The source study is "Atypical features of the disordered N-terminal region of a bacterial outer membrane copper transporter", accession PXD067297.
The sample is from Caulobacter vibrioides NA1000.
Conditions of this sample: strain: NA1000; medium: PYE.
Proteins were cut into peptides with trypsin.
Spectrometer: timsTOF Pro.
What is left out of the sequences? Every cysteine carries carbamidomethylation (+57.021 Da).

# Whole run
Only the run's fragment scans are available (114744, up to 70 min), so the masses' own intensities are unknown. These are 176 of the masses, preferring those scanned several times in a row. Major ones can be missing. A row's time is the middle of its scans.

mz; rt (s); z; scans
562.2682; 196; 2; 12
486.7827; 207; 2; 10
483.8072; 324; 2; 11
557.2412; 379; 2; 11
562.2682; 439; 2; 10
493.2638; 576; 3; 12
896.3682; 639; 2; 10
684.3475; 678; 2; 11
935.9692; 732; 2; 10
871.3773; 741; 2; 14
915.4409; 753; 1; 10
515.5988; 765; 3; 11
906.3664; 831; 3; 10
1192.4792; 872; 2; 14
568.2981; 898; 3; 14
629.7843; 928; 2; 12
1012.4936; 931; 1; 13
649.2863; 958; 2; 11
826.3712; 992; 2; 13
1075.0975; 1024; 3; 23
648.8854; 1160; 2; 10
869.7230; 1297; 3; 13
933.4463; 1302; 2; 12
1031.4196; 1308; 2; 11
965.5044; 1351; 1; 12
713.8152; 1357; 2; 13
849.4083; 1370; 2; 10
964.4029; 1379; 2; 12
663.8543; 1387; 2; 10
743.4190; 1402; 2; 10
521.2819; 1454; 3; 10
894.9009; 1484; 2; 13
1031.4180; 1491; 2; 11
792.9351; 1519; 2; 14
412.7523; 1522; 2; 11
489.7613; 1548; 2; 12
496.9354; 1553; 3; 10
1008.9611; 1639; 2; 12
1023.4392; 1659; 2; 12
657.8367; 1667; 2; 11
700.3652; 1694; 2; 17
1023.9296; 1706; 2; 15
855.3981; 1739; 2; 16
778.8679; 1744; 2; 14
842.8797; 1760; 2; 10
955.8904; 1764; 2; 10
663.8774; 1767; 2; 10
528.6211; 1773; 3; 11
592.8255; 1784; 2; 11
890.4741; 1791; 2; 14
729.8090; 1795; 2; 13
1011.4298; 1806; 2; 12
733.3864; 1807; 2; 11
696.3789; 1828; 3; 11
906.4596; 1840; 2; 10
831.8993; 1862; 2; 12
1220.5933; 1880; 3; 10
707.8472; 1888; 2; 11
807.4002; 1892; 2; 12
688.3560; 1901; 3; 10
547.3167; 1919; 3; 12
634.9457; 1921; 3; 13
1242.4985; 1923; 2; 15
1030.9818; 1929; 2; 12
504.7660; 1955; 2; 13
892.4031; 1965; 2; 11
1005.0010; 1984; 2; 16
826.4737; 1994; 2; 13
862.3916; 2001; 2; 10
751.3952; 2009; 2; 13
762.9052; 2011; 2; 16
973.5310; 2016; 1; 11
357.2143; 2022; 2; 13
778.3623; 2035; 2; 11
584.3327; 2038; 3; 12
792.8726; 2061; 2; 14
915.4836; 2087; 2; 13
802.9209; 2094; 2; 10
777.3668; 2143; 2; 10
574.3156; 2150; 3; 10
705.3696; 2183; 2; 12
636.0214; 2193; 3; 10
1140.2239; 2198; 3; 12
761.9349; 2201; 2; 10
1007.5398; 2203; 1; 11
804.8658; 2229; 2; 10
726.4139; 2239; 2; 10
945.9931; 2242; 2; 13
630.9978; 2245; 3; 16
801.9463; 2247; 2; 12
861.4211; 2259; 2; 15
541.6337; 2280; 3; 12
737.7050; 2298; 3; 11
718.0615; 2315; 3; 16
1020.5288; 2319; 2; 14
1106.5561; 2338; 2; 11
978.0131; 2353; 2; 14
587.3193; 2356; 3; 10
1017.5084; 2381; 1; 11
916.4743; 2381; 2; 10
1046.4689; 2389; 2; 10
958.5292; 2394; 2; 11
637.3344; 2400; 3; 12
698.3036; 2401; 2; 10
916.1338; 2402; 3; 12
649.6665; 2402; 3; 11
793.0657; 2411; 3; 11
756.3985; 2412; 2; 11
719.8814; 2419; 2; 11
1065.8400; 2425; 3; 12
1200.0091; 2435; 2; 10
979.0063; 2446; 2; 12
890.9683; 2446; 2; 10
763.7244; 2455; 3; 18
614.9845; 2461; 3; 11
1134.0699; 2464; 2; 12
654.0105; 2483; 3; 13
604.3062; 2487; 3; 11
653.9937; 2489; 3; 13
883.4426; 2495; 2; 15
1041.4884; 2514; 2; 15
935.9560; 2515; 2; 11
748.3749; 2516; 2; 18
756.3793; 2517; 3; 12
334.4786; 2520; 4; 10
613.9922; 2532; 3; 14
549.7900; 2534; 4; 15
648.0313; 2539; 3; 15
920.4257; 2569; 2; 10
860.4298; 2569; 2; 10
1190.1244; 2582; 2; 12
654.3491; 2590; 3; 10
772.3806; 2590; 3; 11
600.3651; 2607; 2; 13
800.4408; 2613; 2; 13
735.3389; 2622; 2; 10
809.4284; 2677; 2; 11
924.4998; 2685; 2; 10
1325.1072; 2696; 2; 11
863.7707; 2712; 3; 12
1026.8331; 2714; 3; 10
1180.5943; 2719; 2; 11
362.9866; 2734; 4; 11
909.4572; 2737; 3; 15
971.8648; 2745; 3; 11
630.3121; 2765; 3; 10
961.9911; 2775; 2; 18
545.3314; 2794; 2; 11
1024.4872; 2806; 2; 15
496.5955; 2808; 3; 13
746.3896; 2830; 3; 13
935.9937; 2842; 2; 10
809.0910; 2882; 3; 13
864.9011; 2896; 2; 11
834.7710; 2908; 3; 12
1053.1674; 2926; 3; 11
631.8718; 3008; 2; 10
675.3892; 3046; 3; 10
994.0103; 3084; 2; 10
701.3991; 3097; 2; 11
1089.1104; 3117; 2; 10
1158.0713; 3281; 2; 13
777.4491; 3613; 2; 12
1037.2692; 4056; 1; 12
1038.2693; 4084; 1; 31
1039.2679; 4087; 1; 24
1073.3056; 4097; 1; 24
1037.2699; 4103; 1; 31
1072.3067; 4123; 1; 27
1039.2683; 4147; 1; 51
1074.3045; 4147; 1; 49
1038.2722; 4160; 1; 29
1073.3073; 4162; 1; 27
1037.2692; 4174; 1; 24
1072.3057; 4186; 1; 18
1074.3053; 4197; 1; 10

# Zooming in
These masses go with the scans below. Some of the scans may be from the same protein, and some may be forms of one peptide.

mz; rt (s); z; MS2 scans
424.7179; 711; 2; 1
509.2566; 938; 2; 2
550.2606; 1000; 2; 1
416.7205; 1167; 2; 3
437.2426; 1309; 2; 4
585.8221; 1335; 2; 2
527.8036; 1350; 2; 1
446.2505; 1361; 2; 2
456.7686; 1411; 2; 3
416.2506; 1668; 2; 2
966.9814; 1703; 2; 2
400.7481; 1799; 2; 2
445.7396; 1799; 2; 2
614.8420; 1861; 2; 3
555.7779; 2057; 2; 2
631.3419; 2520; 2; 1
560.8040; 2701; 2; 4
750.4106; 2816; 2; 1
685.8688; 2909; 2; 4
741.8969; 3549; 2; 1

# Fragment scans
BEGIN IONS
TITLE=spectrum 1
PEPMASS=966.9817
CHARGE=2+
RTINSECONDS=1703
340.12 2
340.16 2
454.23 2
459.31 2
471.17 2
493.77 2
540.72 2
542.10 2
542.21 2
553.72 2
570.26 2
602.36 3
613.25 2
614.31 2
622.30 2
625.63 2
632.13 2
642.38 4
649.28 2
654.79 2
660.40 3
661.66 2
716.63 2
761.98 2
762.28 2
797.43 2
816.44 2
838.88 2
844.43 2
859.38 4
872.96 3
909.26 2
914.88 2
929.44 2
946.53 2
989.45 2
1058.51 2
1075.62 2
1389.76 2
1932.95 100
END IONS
Leading candidate: MGGGQGGSQVQSSLGSGAIVR
P(correct): 0.80
Alternative assignments: nothing close
Source protein: DegP/HtrA-family serine protease (CCNA_01341, A0A0H3C696), if the peptide is right
Fragment assignments: 1932.95 is precursor, 859.38 is b10, 602.36 is y6, 872.96 is y19 2+, 471.17 is b6-NH3, 844.43 is y18 2+, 946.53 is y10

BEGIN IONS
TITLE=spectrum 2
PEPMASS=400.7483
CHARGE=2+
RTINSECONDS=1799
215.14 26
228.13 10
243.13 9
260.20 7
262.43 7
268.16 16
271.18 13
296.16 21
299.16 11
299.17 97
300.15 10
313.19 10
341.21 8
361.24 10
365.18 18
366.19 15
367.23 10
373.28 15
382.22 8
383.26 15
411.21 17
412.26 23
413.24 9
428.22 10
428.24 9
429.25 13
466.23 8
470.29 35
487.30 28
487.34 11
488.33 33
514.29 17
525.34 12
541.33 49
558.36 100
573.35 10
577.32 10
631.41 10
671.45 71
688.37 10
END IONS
Leading candidate: ELANLIK
P(correct): 0.85
Alternative assignments: nothing close
Source protein: Quinone oxidoreductase (CCNA_00095, A0A0H3C4H1)
Fragment assignments: 558.36 is y5, 299.17 is internal LAN, 671.45 is y6, 541.33 is y5-NH3, 470.29 is y4-NH3, 215.14 is a2, 412.26 is internal LANL, 296.16 is b3-H2O, 373.28 is y3, 428.22 is b4, 243.13 is b2, 260.20 is y2

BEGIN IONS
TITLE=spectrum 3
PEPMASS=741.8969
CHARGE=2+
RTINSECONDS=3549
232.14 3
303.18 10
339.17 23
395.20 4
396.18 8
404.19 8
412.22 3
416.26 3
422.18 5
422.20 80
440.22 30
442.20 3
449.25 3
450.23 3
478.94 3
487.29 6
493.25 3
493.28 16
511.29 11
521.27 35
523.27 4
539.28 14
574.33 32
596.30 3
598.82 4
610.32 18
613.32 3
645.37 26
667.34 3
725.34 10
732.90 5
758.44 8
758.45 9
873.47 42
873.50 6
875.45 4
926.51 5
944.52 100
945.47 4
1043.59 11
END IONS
Leading candidate: [-17.0265]-QINTVADLASAIAGR
P(correct): 0.99
Alternative assignments: nothing close
Source protein: DegP/HtrA-family serine protease (CCNA_01341, A0A0H3C696)
Fragment assignments: 944.52 is y10, 422.20 is b4-H2O, 873.47 is y9, 521.27 is b5-H2O, 574.33 is y6, 440.22 is b4, 645.37 is y7, 339.17 is b3, 610.32 is b6, 539.28 is b5, 511.29 is a5, 1043.59 is y11, 303.18 is y3, 725.34 is b7, 758.45 is y8, 732.90 is precursor-H2O 2+, 926.51 is y10-H2O, 416.26 is y4, 412.22 is a4, 232.14 is y2

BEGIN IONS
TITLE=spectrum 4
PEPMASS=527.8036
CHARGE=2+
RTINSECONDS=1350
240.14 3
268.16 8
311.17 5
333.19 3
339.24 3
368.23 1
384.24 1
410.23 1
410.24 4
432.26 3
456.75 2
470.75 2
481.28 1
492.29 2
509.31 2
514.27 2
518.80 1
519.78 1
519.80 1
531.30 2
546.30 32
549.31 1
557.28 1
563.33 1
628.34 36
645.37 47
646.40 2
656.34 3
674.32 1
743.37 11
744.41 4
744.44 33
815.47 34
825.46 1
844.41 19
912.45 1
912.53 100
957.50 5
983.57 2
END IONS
Leading candidate: AAPAVVNVASR
P(correct): 0.99
Alternative assignments: nothing close
Source protein: DegP/HtrA-family serine protease (CCNA_01341, A0A0H3C696)
Fragment assignments: 912.53 is y9, 645.37 is y6, 628.34 is y6-NH3, 815.47 is y8, 744.44 is y7, 546.30 is y5, 268.16 is internal PAV, 311.17 is b4, 410.24 is b5, 240.14 is b3, 333.19 is y3, 432.26 is y4, 983.57 is y10, 492.29 is y10 2+, 509.31 is b6, 481.28 is internal PAVVN, 518.80 is precursor-H2O 2+

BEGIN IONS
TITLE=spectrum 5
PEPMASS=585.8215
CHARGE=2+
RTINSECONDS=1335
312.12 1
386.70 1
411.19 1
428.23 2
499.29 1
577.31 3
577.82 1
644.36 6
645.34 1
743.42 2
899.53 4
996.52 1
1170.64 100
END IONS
Leading candidate: VGDRVPMQIR
P(correct): 0.90
Alternative assignments: nothing close
Source protein: DegP/HtrA-family serine protease (CCNA_01341, A0A0H3C696)
Fragment assignments: 1170.64 is precursor, 644.36 is y5, 899.53 is y7, 577.31 is precursor-NH3 2+, 428.23 is b4, 743.42 is y6, 996.52 is b9, 411.19 is b4-NH3

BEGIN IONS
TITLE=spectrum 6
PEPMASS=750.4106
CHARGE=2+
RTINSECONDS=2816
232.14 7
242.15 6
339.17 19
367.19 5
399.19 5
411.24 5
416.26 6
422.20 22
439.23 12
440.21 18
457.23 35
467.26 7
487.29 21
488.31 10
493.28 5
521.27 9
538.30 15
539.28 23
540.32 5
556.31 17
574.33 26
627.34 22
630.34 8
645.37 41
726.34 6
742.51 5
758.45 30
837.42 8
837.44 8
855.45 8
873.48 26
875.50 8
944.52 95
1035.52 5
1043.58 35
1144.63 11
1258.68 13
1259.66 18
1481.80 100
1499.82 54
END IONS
Relative to scan 3, this peptide measures about 17.03 Da heavier. The peaks in common include that scan's y2, y4, y6, y7, y8, y9, y10 and y11. Moved by the same mass: that scan's b4 to 457.23, b5 to 556.31, b6 to 627.34.
Leading candidate: QINTVADLASAIAGR
P(correct): 0.99
Alternative assignments: nothing close
Source protein: DegP/HtrA-family serine protease (CCNA_01341, A0A0H3C696)
Fragment assignments: 944.52 is y10, 1499.82 is precursor, 645.37 is y7, 1043.58 is y11, 457.23 is b4, 758.45 is y8, 873.48 is y9, 574.33 is y6, 539.28 is b5-NH3, 627.34 is b6, 487.29 is y5, 339.17 is b3-NH3, 440.21 is b4-NH3, 556.31 is b5, 538.30 is b5-H2O, 1258.68 is y13, 439.23 is b4-H2O, 1144.63 is y12, 855.45 is b8, 837.44 is b8-H2O, 232.14 is y2, 242.15 is b2, 416.26 is y4

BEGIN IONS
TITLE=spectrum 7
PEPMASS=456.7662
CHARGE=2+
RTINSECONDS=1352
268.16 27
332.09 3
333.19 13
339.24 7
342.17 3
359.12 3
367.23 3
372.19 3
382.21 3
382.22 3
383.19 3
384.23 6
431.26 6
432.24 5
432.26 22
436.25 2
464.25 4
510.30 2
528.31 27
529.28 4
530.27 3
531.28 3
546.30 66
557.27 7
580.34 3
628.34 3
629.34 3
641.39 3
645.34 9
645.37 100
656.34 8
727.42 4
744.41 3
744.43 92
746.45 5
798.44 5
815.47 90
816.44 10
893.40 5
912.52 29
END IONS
Relative to scan 4, the neutral mass is about 142.07 Da lighter. The peaks in common include scan 4's y3, y4, y5, y6, y7 and y8. Moved by the same mass: that scan's b5 to 268.16 (b3 here), b6 to 367.23 (b4 here).
Leading candidate: PAVVNVASR
P(correct): 0.99
Alternative assignments: nothing close
Source protein: DegP/HtrA-family serine protease (CCNA_01341, A0A0H3C696)
Fragment assignments: 645.37 is y6, 744.43 is y7, 815.47 is y8, 546.30 is y5, 912.52 is precursor, 268.16 is b3, 432.26 is y4, 333.19 is y3, 339.24 is a4, 798.44 is y8-NH3, 529.28 is y5-NH3, 464.25 is b5-NH3, 367.23 is b4, 580.34 is b6, 372.19 is internal NVAS, 628.34 is y6-NH3

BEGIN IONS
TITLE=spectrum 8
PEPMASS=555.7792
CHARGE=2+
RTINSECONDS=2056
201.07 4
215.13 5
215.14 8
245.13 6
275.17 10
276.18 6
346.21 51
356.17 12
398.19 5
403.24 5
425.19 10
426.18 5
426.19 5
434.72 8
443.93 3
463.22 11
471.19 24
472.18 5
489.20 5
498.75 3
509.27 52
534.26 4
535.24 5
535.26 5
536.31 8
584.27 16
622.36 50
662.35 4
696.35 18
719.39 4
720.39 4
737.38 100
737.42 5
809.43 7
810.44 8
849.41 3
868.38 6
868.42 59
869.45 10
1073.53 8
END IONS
Leading candidate: ELMDLYAAGK
P(correct): 0.99
Alternative assignments: nothing close
Source protein: Quinone oxidoreductase (CCNA_00095, A0A0H3C4H1)
Fragment assignments: 737.38 is y7, 868.42 is y8, 509.27 is y5, 346.21 is y4, 622.36 is y6, 471.19 is b4-H2O, 584.27 is b5-H2O, 356.17 is b3-H2O, 463.22 is internal DLYA, 275.17 is y3, 215.14 is a2, 434.72 is y8 2+, 245.13 is internal LM, 489.20 is b4, 426.19 is y8-NH3 2+

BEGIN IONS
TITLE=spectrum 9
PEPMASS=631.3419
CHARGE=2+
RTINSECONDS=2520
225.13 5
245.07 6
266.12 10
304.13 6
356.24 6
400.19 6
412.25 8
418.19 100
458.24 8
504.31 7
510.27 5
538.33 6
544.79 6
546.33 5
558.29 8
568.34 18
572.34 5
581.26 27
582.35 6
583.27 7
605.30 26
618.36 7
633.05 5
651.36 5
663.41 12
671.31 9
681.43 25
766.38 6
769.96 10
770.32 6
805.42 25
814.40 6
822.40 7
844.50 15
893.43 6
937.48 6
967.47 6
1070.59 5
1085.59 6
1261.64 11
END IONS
Leading candidate: GVLVAQIYPGSSA
P(correct): 0.99
Alternative assignments: nothing close
Source protein: DegP/HtrA-family serine protease (CCNA_01341, A0A0H3C696)
Fragment assignments: 418.19 is y5, 581.26 is y6, 681.43 is b7, 568.34 is b6, 844.50 is b8, 663.41 is b7-H2O, 412.25 is internal LVAQ, 822.40 is y8, 893.43 is y9, 1085.59 is b11

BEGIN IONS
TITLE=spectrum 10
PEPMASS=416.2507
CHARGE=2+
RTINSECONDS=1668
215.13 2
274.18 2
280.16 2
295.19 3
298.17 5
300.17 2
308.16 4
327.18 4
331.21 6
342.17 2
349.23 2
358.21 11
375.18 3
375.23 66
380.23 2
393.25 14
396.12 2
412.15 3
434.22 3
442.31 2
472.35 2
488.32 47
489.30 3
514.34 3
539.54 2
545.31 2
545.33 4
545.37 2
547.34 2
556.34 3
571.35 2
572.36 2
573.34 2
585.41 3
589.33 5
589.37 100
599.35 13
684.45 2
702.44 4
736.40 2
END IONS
Leading candidate: ELTITVR
P(correct): 0.99
Alternative assignments: nothing close
Source protein: DegP/HtrA-family serine protease (CCNA_01341, A0A0H3C696)
Fragment assignments: 589.37 is y5, 375.23 is y3, 488.32 is y4, 358.21 is y3-NH3, 702.44 is y6, 295.19 is y5 2+, 274.18 is y2, 571.35 is y5-H2O

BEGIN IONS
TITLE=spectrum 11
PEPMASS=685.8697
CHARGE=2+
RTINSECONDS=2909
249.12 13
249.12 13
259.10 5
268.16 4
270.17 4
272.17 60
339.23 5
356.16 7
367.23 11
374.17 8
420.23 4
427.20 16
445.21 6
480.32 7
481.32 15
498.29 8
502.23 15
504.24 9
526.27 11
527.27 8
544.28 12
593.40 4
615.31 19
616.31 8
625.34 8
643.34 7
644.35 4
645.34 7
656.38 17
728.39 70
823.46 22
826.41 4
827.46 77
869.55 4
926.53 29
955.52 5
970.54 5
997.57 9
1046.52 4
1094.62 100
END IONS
Leading candidate: EFPAVVLLDDPR
P(correct): 0.99
Alternative assignments: nothing close
Source protein: DegP/HtrA-family serine protease (CCNA_01341, A0A0H3C696)
Fragment assignments: 1094.62 is y10, 827.46 is y7, 728.39 is y6, 272.17 is y2, 926.53 is y8, 615.31 is y5, 427.20 is b4-H2O, 502.23 is y4, 249.12 is a2, 544.28 is b5, 367.23 is internal PAVV, 526.27 is b5-H2O, 997.57 is y9, 374.17 is b3, 625.34 is b6-H2O, 480.32 is internal PAVVL, 356.16 is b3-H2O, 643.34 is b6, 445.21 is b4, 259.10 is b2-H2O, 593.40 is internal PAVVLL

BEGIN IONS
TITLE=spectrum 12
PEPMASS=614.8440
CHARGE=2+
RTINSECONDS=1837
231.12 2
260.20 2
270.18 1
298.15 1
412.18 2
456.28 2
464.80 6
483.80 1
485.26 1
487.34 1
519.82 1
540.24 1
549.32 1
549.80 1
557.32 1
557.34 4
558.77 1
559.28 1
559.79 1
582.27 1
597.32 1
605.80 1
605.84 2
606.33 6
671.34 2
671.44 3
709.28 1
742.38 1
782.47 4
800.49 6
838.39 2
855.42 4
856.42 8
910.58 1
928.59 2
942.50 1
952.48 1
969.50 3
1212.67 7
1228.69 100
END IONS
Relative to scan 2, the neutral mass is about 428.19 Da heavier. Shared peaks include scan 2's y2 and y6. Shifted by that mass: that scan's b4 to 856.42 (b8 here).
Leading candidate: DGQKELANLIK
P(correct): 0.90
Alternative assignments: nothing close
Source protein: Quinone oxidoreductase (CCNA_00095, A0A0H3C4H1)
Fragment assignments: 1228.69 is precursor, 856.42 is b8, 800.49 is y7, 464.80 is y8 2+, 606.33 is precursor-NH3 2+, 557.34 is y10 2+, 782.47 is y7-H2O, 969.50 is b9, 671.44 is y6, 456.28 is y8-NH3 2+, 928.59 is y8, 671.34 is b6, 605.84 is precursor-H2O 2+, 260.20 is y2, 412.18 is b4-NH3, 485.26 is b9 2+, 540.24 is b5-H2O, 519.82 is y9-H2O 2+, 742.38 is b7, 910.58 is y8-H2O, 952.48 is b9-NH3

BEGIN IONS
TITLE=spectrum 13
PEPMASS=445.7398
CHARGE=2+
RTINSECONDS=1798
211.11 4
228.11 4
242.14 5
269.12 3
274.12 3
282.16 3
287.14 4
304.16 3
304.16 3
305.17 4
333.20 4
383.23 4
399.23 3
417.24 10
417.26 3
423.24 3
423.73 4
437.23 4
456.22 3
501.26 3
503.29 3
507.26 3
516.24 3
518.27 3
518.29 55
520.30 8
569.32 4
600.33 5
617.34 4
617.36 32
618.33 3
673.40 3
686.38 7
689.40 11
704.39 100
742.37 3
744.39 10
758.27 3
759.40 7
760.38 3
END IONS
Leading candidate: WSVTIER
P(correct): 0.99
Alternative assignments: nothing close
Source protein: DegP/HtrA-family serine protease (CCNA_01341, A0A0H3C696)
Fragment assignments: 704.39 is y6, 518.29 is y4, 617.36 is y5, 417.24 is y3, 686.38 is y6-H2O, 600.33 is y5-NH3, 437.23 is precursor-NH3 2+, 501.26 is y4-NH3, 274.12 is b2, 399.23 is y3-H2O, 304.16 is y2, 456.22 is b4-H2O

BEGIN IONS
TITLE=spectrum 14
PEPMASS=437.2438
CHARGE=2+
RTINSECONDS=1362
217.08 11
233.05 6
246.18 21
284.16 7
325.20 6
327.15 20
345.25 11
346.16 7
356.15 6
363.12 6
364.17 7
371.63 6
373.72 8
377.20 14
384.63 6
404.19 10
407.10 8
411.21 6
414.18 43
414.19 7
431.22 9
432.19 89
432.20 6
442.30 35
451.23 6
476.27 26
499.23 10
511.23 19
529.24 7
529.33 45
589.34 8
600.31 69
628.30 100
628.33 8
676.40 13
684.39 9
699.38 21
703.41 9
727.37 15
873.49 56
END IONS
Leading candidate: QS[-18.0106]FSPVVK
P(correct): 0.90
Alternative assignments: nothing close
Source protein: DegP/HtrA-family serine protease (CCNA_01341, A0A0H3C696)
Fragment assignments: 628.30 is b6, 432.19 is b4, 600.31 is a6, 873.49 is precursor, 529.33 is y5, 414.18 is b4-H2O, 442.30 is y4, 246.18 is y2, 699.38 is a7, 327.15 is b3-H2O, 511.23 is b5-H2O, 727.37 is b7, 676.40 is y6, 345.25 is y3, 529.24 is b5

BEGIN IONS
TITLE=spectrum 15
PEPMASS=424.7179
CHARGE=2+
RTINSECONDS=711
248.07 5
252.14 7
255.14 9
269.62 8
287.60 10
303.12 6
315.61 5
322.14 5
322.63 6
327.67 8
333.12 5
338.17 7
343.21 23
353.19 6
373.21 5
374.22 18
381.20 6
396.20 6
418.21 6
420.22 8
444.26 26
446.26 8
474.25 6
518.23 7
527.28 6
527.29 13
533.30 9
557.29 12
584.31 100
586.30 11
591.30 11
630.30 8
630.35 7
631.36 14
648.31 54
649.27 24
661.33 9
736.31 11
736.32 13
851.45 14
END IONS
Leading candidate: SLGM[+15.9949]TAPR
P(correct): 0.99
Alternative assignments: nothing close
Source protein: DegP/HtrA-family serine protease (CCNA_01341, A0A0H3C696)
Fragment assignments: 584.31 is y6-CH4SO, 648.31 is y6, 444.26 is y4, 343.21 is y3, 527.29 is y5-CH4SO, 591.30 is y5, 255.14 is y2-NH3, 630.30 is y6-H2O, 381.20 is y7 2+

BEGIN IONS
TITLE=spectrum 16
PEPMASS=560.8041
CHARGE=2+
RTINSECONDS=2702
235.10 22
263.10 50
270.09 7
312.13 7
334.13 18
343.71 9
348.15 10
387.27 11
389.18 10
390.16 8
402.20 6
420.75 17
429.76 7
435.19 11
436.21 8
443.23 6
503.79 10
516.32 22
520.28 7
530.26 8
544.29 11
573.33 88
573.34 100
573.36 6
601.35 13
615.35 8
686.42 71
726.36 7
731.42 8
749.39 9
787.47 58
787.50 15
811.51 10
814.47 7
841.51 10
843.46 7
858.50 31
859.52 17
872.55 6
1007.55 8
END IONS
Leading candidate: DFATLGELVR
P(correct): 0.99
Alternative assignments: nothing close
Source protein: Beta-lactamase family protein (CCNA_00912, A0A0H3C844)
Fragment assignments: 573.34 is y5, 686.42 is y6, 787.47 is y7, 263.10 is b2, 858.50 is y8, 516.32 is y4, 334.13 is b3, 420.75 is y8-H2O 2+, 387.27 is y3, 435.19 is b4, 343.71 is y6 2+, 530.26 is b5-H2O, 429.76 is y8 2+

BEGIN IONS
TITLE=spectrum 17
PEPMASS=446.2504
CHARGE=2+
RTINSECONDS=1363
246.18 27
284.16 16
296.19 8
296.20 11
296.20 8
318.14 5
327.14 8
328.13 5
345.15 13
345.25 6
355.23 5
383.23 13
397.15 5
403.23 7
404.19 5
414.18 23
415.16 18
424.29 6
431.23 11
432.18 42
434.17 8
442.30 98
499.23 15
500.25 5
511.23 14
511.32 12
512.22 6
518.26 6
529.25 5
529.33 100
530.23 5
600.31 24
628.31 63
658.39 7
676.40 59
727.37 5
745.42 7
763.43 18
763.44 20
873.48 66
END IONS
Compared with scan 14, the neutral mass is about 18.01 Da heavier. The peaks in common include that scan's y2, y3, y4, y5 and y6.
Leading candidate: QSFSPVVK
P(correct): 0.99
Alternative assignments: nothing close
Source protein: DegP/HtrA-family serine protease (CCNA_01341, A0A0H3C696)
Fragment assignments: 529.33 is y5, 442.30 is y4, 628.31 is b6-H2O, 676.40 is y6, 432.18 is b4-H2O, 246.18 is y2, 763.44 is y7, 284.16 is internal SPV, 383.23 is internal SPVV, 345.15 is b3-H2O, 511.32 is y5-H2O, 296.20 is internal PVV, 431.23 is internal FSPV, 658.39 is y6-H2O, 745.42 is y7-H2O, 424.29 is y4-H2O, 345.25 is y3, 529.25 is b5-H2O, 727.37 is b7-H2O, 530.23 is b5-NH3

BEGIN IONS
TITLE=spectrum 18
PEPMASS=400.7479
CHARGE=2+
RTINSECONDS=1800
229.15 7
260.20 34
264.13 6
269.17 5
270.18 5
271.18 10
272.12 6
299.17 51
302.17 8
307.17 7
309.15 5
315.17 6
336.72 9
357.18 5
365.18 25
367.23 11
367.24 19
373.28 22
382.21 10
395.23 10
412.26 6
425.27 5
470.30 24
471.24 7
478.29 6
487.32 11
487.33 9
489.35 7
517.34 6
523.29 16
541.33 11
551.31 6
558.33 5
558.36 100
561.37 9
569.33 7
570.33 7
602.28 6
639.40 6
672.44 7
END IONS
Same precursor as scan 2 and at about the same time. The peaks in common include scan 2's y2, y3 and y5.
Leading candidate: ELANLIK
P(correct): 0.98
Alternative assignments: nothing close
Source protein: Quinone oxidoreductase (CCNA_00095, A0A0H3C4H1)
Fragment assignments: 558.36 is y5, 299.17 is internal LAN, 260.20 is y2, 470.30 is y4-NH3, 373.28 is y3, 523.29 is b5-H2O, 541.33 is y5-NH3, 487.32 is y4

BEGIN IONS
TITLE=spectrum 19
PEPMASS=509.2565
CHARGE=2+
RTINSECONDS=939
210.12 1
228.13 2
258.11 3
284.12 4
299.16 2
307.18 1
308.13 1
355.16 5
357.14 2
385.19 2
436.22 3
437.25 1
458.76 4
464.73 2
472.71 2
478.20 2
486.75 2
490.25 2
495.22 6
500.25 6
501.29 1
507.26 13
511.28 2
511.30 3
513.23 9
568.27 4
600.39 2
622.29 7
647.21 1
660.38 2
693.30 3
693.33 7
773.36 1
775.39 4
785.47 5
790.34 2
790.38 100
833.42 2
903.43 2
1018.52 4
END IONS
Leading candidate: QVPADAASMK
P(correct): 0.99
Alternative assignments: nothing close
Source protein: DegP/HtrA-family serine protease (CCNA_01341, A0A0H3C696)
Fragment assignments: 790.38 is y8, 507.26 is y5, 513.23 is internal PADAAS, 693.33 is y7, 622.29 is y6, 500.25 is precursor-H2O 2+, 284.12 is internal PAD, 436.22 is y4, 258.11 is internal ADA, 228.13 is b2, 307.18 is b3-H2O, 210.12 is b2-H2O

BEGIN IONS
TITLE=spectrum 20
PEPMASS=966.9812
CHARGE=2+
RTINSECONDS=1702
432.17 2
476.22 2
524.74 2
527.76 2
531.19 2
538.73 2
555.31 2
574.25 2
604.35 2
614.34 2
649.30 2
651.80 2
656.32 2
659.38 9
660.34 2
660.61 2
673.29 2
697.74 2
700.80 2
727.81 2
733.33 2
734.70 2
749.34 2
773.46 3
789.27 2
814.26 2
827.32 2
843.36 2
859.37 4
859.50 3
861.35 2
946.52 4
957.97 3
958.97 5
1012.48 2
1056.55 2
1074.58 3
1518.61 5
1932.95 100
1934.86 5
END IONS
Leading candidate: MGGGQGGSQVQSSLGSGAIVR
P(correct): 0.60
Alternative assignments: nothing close
Source protein: DegP/HtrA-family serine protease (CCNA_01341, A0A0H3C696), if the peptide is right
Fragment assignments: 1932.95 is precursor, 659.38 is y7, 859.37 is b10, 946.52 is y10, 1074.58 is y11, 957.97 is precursor-H2O 2+, 859.50 is y9

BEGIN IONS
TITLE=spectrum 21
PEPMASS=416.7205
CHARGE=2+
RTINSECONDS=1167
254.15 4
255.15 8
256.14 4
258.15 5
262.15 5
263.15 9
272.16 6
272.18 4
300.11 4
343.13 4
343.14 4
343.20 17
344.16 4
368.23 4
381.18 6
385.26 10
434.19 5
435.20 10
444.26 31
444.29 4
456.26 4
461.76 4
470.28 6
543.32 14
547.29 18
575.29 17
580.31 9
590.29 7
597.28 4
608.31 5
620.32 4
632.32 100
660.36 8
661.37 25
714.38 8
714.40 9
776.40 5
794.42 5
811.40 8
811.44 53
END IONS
Against scan 15, this peptide measures about 15.99 Da lighter. Shared peaks include that scan's y3 and y4. Moved by the same mass: scan 15's y5 to 575.29, y6 to 632.32.
Leading candidate: SLGMTAPR
P(correct): 0.98
Alternative assignments: nothing close
Source protein: DegP/HtrA-family serine protease (CCNA_01341, A0A0H3C696)
Fragment assignments: 632.32 is y6, 444.26 is y4, 343.20 is y3, 575.29 is y5, 255.15 is y2-NH3, 258.15 is b3

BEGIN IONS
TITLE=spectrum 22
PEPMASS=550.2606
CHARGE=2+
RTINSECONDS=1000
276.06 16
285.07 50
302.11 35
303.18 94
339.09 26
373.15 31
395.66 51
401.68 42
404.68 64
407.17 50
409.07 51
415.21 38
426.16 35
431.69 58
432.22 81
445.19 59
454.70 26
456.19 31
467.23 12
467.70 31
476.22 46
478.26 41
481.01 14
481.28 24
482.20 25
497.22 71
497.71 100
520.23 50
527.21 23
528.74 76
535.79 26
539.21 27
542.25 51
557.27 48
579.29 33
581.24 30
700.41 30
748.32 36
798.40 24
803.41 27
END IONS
Leading candidate: unassigned

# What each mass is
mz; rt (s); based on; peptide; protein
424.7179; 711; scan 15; SLGM[+15.9949]TAPR; DegP/HtrA-family serine protease (A0A0H3C696)
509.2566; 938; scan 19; QVPADAASMK; DegP/HtrA-family serine protease (A0A0H3C696)
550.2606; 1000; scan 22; unknown; -
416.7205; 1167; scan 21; SLGMTAPR; DegP/HtrA-family serine protease (A0A0H3C696)
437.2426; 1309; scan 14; QS[-18.0106]FSPVVK; DegP/HtrA-family serine protease (A0A0H3C696)
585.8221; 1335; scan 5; VGDRVPMQIR; DegP/HtrA-family serine protease (A0A0H3C696)
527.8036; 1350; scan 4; AAPAVVNVASR; DegP/HtrA-family serine protease (A0A0H3C696)
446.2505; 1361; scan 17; QSFSPVVK; DegP/HtrA-family serine protease (A0A0H3C696)
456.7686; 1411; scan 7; PAVVNVASR; DegP/HtrA-family serine protease (A0A0H3C696)
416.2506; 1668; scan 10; ELTITVR; DegP/HtrA-family serine protease (A0A0H3C696)
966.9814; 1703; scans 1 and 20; MGGGQGGSQVQSSLGSGAIVR (uncertain); DegP/HtrA-family serine protease (A0A0H3C696), if the peptide is right
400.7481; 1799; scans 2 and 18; ELANLIK; Quinone oxidoreductase (A0A0H3C4H1)
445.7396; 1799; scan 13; WSVTIER; DegP/HtrA-family serine protease (A0A0H3C696)
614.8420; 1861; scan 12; DGQKELANLIK; Quinone oxidoreductase (A0A0H3C4H1)
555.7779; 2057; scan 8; ELMDLYAAGK; Quinone oxidoreductase (A0A0H3C4H1)
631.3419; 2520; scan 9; GVLVAQIYPGSSA; DegP/HtrA-family serine protease (A0A0H3C696)
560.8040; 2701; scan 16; DFATLGELVR; Beta-lactamase family protein (A0A0H3C844)
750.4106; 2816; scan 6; QINTVADLASAIAGR; DegP/HtrA-family serine protease (A0A0H3C696)
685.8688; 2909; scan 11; EFPAVVLLDDPR; DegP/HtrA-family serine protease (A0A0H3C696)
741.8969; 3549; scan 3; [-17.0265]-QINTVADLASAIAGR; DegP/HtrA-family serine protease (A0A0H3C696)

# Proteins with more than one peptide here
- Scans 2, 8, 12 and 18: 3 peptides of Quinone oxidoreductase (CCNA_00095, A0A0H3C4H1). These scans cover residues 199-209 and 288-297 of its 332 residues.
- Scans 3, 4, 5, 6, 7, 9, 10, 11, 13, 14, 15, 17, 19 and 21: 11 peptides of DegP/HtrA-family serine protease (CCNA_01341, A0A0H3C696). These scans cover residues 41-58, 60-70, 132-143, 291-311, 345-354, 359-365, 439-453 and 457-463 of its 472 residues. Scans 1 and 20 may belong here too.